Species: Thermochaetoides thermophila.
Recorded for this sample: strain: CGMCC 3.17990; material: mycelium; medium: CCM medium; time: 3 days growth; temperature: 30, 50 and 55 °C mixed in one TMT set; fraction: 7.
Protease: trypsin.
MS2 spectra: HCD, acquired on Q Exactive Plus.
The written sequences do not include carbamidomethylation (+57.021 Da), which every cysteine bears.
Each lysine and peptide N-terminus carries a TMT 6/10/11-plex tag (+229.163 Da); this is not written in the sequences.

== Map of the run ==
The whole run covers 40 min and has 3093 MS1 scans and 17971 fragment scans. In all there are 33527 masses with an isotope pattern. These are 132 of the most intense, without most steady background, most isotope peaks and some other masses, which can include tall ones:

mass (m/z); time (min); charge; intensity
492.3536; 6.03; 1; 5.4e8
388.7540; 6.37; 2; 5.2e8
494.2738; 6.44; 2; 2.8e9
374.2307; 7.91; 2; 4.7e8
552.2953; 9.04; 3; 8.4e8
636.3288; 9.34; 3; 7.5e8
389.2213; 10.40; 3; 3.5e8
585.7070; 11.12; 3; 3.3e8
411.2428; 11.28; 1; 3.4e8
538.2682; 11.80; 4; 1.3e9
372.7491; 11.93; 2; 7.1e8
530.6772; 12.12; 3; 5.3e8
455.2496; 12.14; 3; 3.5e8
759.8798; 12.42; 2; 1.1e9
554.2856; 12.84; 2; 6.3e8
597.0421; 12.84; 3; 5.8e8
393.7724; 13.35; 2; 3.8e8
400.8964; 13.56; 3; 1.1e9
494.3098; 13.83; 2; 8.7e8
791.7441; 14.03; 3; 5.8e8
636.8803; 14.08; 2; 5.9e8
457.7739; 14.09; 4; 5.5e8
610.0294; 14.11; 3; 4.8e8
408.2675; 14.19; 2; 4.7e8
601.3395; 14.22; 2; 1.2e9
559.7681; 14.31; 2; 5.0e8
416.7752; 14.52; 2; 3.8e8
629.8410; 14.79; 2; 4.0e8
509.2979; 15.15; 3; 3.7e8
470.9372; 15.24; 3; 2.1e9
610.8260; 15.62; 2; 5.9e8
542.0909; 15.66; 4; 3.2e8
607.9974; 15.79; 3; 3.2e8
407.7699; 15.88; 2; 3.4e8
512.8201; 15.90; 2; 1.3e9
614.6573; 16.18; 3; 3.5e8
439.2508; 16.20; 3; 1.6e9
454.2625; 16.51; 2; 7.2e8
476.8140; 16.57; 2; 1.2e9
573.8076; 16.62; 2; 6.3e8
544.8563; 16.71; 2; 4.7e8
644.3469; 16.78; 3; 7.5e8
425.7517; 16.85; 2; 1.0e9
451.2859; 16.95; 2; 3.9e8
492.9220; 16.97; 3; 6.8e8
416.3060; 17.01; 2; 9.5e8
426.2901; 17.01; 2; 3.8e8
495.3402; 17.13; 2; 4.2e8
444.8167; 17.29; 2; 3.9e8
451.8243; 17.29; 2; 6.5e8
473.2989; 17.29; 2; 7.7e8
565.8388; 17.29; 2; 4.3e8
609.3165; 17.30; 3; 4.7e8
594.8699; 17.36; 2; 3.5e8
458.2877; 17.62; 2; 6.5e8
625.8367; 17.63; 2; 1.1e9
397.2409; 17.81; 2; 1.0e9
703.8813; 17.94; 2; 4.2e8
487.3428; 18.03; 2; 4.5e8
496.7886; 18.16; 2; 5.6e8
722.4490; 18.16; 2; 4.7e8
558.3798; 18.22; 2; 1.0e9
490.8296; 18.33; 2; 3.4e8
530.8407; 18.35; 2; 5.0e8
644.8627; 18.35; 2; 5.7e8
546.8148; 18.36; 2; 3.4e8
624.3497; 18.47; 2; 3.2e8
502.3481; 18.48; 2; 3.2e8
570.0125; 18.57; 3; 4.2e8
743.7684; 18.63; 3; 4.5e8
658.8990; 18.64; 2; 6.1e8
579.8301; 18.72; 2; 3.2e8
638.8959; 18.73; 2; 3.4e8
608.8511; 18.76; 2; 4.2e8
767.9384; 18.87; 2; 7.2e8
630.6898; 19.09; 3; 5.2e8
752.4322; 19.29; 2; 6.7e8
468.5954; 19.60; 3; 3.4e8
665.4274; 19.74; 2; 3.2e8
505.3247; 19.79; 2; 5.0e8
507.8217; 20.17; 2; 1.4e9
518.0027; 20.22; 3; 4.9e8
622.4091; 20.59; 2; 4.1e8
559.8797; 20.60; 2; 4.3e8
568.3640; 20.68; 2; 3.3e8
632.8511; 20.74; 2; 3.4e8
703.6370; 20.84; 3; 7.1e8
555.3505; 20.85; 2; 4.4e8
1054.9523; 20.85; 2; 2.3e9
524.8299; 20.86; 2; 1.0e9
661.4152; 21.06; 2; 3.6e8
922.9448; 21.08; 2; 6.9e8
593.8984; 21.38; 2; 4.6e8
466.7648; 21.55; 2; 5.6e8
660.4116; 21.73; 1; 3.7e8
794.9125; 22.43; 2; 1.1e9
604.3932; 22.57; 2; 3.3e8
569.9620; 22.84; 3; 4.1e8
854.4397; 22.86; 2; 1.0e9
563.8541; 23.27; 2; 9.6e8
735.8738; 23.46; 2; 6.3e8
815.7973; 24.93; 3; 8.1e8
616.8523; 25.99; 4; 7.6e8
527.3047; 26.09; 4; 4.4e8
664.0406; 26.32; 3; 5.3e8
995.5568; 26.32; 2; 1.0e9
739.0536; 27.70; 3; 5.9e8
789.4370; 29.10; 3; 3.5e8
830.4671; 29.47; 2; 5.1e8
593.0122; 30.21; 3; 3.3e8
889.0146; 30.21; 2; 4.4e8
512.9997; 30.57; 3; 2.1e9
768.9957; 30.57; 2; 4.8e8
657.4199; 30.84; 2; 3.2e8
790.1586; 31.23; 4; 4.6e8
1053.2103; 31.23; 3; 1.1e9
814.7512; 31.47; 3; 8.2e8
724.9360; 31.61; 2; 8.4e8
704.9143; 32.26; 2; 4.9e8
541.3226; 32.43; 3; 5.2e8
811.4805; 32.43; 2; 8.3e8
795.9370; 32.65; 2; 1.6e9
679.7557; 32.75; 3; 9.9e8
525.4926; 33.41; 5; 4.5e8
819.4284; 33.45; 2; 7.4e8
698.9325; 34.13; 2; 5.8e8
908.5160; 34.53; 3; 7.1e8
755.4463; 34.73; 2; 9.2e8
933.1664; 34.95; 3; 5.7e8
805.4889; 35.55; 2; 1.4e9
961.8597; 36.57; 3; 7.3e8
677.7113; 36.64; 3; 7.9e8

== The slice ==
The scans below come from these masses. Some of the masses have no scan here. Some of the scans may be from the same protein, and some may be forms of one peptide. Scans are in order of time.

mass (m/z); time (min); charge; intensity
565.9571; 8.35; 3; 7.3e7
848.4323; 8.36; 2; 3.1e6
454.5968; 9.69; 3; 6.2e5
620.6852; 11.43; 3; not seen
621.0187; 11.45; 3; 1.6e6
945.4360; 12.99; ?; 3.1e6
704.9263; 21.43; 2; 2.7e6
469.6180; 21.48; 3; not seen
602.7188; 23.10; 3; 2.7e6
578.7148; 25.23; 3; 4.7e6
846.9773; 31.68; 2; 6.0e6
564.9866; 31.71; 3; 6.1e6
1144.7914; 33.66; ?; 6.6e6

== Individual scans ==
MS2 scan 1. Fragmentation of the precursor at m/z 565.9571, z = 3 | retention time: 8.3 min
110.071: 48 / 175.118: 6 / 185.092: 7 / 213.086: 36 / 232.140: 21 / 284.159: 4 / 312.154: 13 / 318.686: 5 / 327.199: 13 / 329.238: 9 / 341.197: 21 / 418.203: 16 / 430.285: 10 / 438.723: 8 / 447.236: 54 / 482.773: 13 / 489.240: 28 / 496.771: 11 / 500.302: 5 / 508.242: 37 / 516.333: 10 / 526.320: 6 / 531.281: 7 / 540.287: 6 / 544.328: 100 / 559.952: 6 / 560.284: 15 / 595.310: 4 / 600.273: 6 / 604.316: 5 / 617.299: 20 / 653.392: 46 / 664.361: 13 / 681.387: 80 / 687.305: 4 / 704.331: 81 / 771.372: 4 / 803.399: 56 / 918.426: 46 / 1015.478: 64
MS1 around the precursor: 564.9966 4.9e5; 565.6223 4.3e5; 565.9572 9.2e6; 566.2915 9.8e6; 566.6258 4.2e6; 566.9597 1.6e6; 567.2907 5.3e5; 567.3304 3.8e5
Marked peaks:
y1+ +R	175.118
y2+ +G	232.140
y4+ +GE	418.203
y5+ +A	489.240
y6+ +Q	617.299
y7+ +S	704.331
y8+ +V	803.399
y9+ +D	918.426
y10+ +P	1015.478
y10++	508.242
b1+ +V	329.238
b2+ +T	430.285
b3+ +N	544.328
b4+ +H	681.387
b4++	341.197
b6++ +PD	447.236
b7++ +V	496.771
b8++ +S	540.287
b9++ +Q	604.316
y6-NH3+	600.273
y7-NH3+	687.305
b3-H2O+	526.320
b4-NH3+	664.361
b6-NH3++	438.723
b8-H2O++	531.281
b9-H2O++	595.310
a3+	516.333
a4+	653.392
precursor-H2O+++	559.952
precursor-NH3+++	560.284
internal PD-CO	185.092
internal PD	213.086
internal PDV	312.154
imm. H	110.071
Leading candidate: VTNHPDVSQAGEGR (99%)
Protein: Uncharacterized protein (CTHT_0019290, G0S315, Chaetomium thermophilum)

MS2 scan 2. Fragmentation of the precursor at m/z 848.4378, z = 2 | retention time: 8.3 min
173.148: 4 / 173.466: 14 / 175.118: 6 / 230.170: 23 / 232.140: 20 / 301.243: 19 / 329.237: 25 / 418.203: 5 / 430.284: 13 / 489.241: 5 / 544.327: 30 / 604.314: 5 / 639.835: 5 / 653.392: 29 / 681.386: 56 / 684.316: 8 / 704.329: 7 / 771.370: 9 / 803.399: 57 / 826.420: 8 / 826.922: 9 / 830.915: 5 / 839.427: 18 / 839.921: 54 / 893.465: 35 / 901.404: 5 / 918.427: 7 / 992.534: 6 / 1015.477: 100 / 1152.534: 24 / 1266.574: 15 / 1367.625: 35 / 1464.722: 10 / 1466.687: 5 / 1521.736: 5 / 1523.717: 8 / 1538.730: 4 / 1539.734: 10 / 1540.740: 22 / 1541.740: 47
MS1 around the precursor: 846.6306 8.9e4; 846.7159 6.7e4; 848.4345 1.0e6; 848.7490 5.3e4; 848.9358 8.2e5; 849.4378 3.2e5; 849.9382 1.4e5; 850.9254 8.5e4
The same neutral mass as scan 1, in a different charge state and at about the same time. The peaks in common include that scan's y1+, y2+, y4+, y5+, y7+, y8+, y9+ and y10+.
Marked peaks:
y1+ +R	175.118
y2+ +G	232.140
y4+ +GE	418.203
y5+ +A	489.241
y7+ +SQ	704.329
y8+ +V	803.399
y9+ +D	918.427
y10+ +P	1015.477
y11+ +H	1152.534
y12+ +N	1266.574
y13+ +T	1367.625
y13++	684.316
b1+ +V	329.237
b2+ +T	430.284
b3+ +N	544.327
b4+ +H	681.386
b6+ +PD	893.465
b7+ +V	992.534
b9++ +SQ	604.314
b10++ +A	639.835
b12+ +GE	1464.722
b13+ +G	1521.736
y9-NH3+	901.404
a1+	301.243
a4+	653.392
precursor-H2O++	839.427
precursor-NH3++	839.921
tag ion	230.170
Leading candidate: VTNHPDVSQAGEGR (90%)
Protein: Uncharacterized protein (CTHT_0019290, G0S315, Chaetomium thermophilum)

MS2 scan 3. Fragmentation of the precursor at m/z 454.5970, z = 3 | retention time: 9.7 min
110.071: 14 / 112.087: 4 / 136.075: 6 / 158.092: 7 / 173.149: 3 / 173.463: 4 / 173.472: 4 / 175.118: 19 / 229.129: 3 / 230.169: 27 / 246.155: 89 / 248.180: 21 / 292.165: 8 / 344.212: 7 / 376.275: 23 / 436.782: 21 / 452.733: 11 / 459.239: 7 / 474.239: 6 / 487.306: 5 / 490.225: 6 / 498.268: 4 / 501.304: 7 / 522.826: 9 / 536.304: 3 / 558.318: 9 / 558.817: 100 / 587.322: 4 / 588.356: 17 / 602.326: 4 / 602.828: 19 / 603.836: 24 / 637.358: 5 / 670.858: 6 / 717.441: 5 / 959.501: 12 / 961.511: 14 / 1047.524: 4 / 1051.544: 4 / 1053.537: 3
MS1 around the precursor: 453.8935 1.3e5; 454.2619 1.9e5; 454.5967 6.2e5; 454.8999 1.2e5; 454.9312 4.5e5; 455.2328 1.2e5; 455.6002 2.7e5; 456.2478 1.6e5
Marked peaks:
y1+ +R	175.118
y2+ +A	246.155
y4+ +ED	490.225
b4++	436.782
b5++ +E	501.304
b6++ +D	558.817
y1-NH3+	158.092
y2-NH3+	229.129
imm. R-NH3	112.087
tag ion	230.169
Leading candidate: GKLDEDAR (98%)
Protein: RNA polymerase I-like protein (CTHT_0069730, G0SHE4, Chaetomium thermophilum)

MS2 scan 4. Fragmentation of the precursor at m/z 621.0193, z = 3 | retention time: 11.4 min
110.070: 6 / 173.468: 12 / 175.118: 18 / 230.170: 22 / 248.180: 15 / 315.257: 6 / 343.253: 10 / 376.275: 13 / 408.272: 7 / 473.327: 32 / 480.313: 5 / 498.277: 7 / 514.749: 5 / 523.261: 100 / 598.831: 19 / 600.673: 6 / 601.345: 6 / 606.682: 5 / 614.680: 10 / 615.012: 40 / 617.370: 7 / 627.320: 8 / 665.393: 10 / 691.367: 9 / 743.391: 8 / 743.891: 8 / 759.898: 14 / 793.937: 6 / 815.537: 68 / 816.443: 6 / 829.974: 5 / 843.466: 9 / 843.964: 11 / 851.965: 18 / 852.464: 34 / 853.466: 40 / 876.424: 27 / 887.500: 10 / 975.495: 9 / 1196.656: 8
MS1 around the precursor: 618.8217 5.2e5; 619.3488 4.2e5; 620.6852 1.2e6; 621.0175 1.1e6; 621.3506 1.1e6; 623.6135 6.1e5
Marked peaks:
y1+ +R	175.118
y4+ +HSV	498.277
y5+ +E	627.320
y8++ +FRD	523.261
b1+ +I	343.253
b3+ +KD	815.537
b3++	408.272
b6++ +FRD	617.370
b9++ +EHS	793.937
b10++ +V	843.466
y8-NH3++	514.749
a1+	315.257
precursor-H2O+++	614.680
precursor-NH3+++	615.012
imm. H	110.070
tag ion	230.170
b10++ iso1	843.964
Leading candidate: IKDFRDEHSVR via the M+1 peak (99%)
Protein: Large ribosomal subunit protein mL50 (CTHT_0044990, G0S991, Chaetomium thermophilum)

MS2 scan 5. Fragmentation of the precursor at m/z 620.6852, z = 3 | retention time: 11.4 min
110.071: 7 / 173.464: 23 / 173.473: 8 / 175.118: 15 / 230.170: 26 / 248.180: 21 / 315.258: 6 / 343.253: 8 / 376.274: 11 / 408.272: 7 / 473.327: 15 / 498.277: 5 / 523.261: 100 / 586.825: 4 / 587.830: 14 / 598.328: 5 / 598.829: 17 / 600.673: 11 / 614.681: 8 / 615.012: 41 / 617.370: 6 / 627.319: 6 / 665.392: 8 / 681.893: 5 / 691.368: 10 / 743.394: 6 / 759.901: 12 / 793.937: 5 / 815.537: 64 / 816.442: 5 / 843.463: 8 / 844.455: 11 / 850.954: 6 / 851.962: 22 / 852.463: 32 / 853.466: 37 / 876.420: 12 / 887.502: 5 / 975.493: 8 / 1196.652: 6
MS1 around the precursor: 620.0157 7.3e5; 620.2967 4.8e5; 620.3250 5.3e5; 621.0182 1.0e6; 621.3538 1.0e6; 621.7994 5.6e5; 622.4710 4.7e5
Marked peaks:
y1+ +R	175.118
y4+ +HSV	498.277
y5+ +E	627.319
y8++ +FRD	523.261
b1+ +I	343.253
b3+ +KD	815.537
b3++	408.272
b6++ +FRD	617.370
b7++ +E	681.893
b9++ +HS	793.937
b10++ +V	843.463
a1+	315.258
precursor-H2O+++	614.681
precursor-NH3+++	615.012
imm. H	110.071
tag ion	230.170
Leading candidate: IKDFRDEHSVR (99%)
Protein: Large ribosomal subunit protein mL50 (CTHT_0044990, G0S991, Chaetomium thermophilum)

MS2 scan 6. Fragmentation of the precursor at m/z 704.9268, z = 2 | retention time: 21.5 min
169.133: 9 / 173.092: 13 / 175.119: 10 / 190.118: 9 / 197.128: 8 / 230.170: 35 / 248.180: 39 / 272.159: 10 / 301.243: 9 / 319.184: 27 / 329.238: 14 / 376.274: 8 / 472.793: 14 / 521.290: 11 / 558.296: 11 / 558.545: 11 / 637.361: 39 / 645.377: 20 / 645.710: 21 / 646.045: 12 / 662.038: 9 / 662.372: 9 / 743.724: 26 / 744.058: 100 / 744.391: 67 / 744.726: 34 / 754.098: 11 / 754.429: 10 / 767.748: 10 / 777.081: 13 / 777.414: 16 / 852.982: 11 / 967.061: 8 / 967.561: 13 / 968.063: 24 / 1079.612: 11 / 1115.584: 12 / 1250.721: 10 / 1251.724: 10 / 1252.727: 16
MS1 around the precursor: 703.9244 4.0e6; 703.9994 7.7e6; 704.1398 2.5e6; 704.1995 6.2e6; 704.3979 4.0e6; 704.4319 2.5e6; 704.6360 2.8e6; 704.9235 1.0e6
Marked peaks:
y1+ +K	376.274
b1+ +V	329.238
a1+	301.243
tag ion	230.170
Leading candidate: VCVTAALSK via the M+2 peak (25%)
Protein: serine C-palmitoyltransferase (CTHT_0017610, G0S2L1, Chaetomium thermophilum), if the peptide is right

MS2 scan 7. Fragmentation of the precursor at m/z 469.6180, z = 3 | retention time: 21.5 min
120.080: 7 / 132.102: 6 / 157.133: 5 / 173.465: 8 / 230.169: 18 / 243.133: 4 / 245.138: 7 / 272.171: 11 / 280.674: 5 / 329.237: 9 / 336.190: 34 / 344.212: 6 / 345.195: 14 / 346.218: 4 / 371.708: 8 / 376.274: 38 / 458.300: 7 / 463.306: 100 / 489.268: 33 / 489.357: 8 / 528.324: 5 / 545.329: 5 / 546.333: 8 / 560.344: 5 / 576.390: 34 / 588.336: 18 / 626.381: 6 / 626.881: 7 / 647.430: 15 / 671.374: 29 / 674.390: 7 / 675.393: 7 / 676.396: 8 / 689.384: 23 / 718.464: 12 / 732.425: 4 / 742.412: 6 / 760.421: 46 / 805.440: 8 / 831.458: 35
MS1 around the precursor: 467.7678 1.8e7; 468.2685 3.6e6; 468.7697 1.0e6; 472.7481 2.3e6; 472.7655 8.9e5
Marked peaks:
y1+ +K	376.274
y2+ +S	463.306
y3+ +L	576.390
y4+ +A	647.430
y5+ +A	718.464
b1+ +V	329.237
b2+ +C	489.268
b3+ +V	588.336
b4+ +T	689.384
b5+ +A	760.421
b6+ +A	831.458
b4-H2O+	671.374
b5-H2O+	742.412
a3+	560.344
a5+	732.425
tag ion	230.169
Leading candidate: VCVTAALSK (99%)
Protein: serine C-palmitoyltransferase (CTHT_0017610, G0S2L1, Chaetomium thermophilum)

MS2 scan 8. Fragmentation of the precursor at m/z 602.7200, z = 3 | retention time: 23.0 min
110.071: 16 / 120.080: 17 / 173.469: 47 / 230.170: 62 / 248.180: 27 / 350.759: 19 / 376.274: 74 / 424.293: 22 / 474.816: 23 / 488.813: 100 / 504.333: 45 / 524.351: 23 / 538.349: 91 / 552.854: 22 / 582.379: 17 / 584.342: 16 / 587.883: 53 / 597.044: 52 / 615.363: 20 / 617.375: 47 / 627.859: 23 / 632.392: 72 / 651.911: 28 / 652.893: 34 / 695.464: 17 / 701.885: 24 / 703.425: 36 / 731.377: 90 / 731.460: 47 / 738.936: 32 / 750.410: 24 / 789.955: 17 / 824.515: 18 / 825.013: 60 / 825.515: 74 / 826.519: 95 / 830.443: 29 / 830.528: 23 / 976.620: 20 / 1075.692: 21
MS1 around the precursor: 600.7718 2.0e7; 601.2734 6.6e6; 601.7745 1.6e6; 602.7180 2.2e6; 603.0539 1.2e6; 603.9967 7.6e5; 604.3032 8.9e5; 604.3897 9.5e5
Marked peaks:
y1+ +K	376.274
y2+ +Q	504.333
y3+ +Q	632.392
y4+ +V	731.460
y5+ +V	830.528
b2++ +KL	350.759
b3++ +F	424.293
b4+ +E	976.620
b4++	488.813
b5+ +V	1075.692
b5++	538.349
b6++ +V	587.883
b7++ +Q	651.911
y3-NH3+	615.363
precursor-NH3+++	597.044
imm. F	120.080
tag ion	230.170
Leading candidate: KLFEVVQQK (99%)
Protein: Large ribosomal subunit protein mL50 (CTHT_0044990, G0S991, Chaetomium thermophilum)

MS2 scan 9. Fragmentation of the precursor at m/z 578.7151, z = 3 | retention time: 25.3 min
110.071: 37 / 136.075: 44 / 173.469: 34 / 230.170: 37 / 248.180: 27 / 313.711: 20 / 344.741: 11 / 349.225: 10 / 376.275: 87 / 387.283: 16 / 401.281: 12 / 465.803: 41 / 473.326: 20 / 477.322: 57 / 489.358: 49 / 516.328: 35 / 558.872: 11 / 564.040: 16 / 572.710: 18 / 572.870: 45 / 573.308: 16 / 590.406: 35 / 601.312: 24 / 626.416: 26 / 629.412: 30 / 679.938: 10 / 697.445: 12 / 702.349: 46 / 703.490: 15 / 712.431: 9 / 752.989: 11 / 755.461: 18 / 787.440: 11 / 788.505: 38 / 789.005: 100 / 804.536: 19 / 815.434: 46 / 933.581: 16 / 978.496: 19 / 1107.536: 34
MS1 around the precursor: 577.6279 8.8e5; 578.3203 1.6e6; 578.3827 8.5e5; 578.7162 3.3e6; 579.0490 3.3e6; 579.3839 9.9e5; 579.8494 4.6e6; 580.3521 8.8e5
Marked peaks:
y1+ +K	376.275
y2+ +T	477.322
y3+ +L	590.406
y4+ +L	703.490
y5+ +T	804.536
y6+ +E	933.581
b2++ +KT	344.741
b3++ +I	401.281
b4++ +E	465.803
b5++ +T	516.328
b6++ +L	572.870
b7++ +L	629.412
b8++ +T	679.938
precursor-H2O+++	572.710
tag ion	230.170
Leading candidate: KTIETLLTK (99%)
Protein: Large ribosomal subunit protein mL50 (CTHT_0044990, G0S991, Chaetomium thermophilum)
Further peaks fit a co-eluting peptide: LDDEIYEHLK [z=3] - y2+ 489.358, b3+ 573.308, y3+ 626.416, b4+ 702.349, y4+ 755.461, b5+ 815.434, b6+ 978.496, b7+ 1107.536

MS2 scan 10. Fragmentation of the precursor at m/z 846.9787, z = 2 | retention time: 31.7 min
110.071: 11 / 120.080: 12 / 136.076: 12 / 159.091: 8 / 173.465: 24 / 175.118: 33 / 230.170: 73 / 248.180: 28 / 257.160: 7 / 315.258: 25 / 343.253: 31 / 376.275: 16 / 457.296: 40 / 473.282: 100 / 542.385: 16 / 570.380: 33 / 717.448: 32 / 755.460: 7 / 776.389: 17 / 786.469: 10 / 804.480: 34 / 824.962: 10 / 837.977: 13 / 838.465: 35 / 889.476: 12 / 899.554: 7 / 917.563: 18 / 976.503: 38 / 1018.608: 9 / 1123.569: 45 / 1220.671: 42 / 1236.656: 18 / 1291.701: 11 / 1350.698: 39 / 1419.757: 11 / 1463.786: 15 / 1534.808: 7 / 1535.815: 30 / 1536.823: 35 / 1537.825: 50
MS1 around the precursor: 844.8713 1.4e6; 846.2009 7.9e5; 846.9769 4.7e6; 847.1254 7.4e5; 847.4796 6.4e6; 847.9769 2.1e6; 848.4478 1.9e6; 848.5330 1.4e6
Marked peaks:
y1+ +R	175.118
y4+ +AQV	473.282
y7+ +TSD	776.389
y8+ +I	889.476
y9+ +S	976.503
y10+ +F	1123.569
y11+ +L	1236.656
y12+ +N	1350.698
b1+ +L	343.253
b2+ +N	457.296
b3+ +L	570.380
b4+ +F	717.448
b5+ +S	804.480
b6+ +I	917.563
b7+ +T	1018.608
b9+ +SD	1220.671
b10+ +A	1291.701
b11+ +Q	1419.757
y2-NH3+	257.160
b5-H2O+	786.469
b6-H2O+	899.554
a1+	315.258
a3+	542.385
precursor-H2O++	837.977
precursor-NH3++	838.465
imm. F	120.080
tag ion	230.170
Leading candidate: LNLFSITSDAQVR (99%)
Protein: Uncharacterized protein (CTHT_0016770, G0S2C7, Chaetomium thermophilum)

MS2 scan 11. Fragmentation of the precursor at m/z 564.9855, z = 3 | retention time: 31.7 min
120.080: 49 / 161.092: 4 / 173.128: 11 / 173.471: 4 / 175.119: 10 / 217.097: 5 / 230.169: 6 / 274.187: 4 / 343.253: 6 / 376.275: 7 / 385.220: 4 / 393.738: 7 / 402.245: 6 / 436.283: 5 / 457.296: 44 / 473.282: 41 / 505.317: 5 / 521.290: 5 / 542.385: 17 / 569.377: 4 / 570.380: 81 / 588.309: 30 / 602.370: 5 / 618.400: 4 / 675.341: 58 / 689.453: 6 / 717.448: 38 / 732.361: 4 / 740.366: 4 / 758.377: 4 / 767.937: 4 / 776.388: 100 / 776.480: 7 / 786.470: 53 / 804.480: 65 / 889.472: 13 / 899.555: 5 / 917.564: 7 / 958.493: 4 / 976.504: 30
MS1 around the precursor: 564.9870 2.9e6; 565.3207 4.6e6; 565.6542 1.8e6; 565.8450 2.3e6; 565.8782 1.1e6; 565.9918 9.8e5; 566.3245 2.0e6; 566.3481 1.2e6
Same neutral mass as scan 10, at another charge and at about the same time. Shared peaks include scan 10's b4+, b5+, b6+, y1+, y4+, y7+, y8+ and y9+.
Marked peaks:
y1+ +R	175.119
y2+ +V	274.187
y3+ +Q	402.245
y4+ +A	473.282
y5+ +D	588.309
y6+ +S	675.341
y7+ +T	776.388
y8+ +I	889.472
y9+ +S	976.504
b1+ +L	343.253
b2+ +N	457.296
b3+ +L	570.380
b4+ +F	717.448
b5+ +S	804.480
b6+ +I	917.564
y3-NH3+	385.220
y7-H2O+	758.377
y9-H2O+	958.493
b5-H2O+	786.470
b6-H2O+	899.555
a3+	542.385
a4+	689.453
a5+	776.480
imm. F	120.080
tag ion	230.169
Leading candidate: LNLFSITSDAQVR (99%)
Protein: Uncharacterized protein (CTHT_0016770, G0S2C7, Chaetomium thermophilum)

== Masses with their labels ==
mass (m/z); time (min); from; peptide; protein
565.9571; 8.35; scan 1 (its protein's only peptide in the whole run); VTNHPDVSQAGEGR; Uncharacterized protein (G0S315) (rests on one peptide)
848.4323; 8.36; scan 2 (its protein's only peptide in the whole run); VTNHPDVSQAGEGR; Uncharacterized protein (G0S315) (rests on one peptide)
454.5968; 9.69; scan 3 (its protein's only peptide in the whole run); GKLDEDAR; RNA polymerase I-like protein (G0SHE4) (rests on one peptide)
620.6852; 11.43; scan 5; IKDFRDEHSVR; Large ribosomal subunit protein mL50 (G0S991)
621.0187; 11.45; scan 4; IKDFRDEHSVR via the M+1 peak; Large ribosomal subunit protein mL50 (G0S991)
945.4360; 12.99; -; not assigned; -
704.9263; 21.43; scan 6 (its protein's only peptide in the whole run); VCVTAALSK via the M+2 peak (only a guess); serine C-palmitoyltransferase (G0S2L1), if the peptide is right (rests on one peptide)
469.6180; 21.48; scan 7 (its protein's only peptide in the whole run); VCVTAALSK; serine C-palmitoyltransferase (G0S2L1) (rests on one peptide)
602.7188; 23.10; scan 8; KLFEVVQQK; Large ribosomal subunit protein mL50 (G0S991)
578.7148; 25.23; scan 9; KTIETLLTK; Large ribosomal subunit protein mL50 (G0S991)
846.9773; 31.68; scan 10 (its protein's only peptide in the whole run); LNLFSITSDAQVR; Uncharacterized protein (G0S2C7) (rests on one peptide)
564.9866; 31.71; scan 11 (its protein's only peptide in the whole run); LNLFSITSDAQVR; Uncharacterized protein (G0S2C7) (rests on one peptide)
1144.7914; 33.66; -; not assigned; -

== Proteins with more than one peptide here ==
- Scans 4, 5, 8 and 9: 3 peptides of Large ribosomal subunit protein mL50 (CTHT_0044990, G0S991, Chaetomium thermophilum). These scans cover residues 237-247, 346-354 and 1118-1126 of its 1139 residues.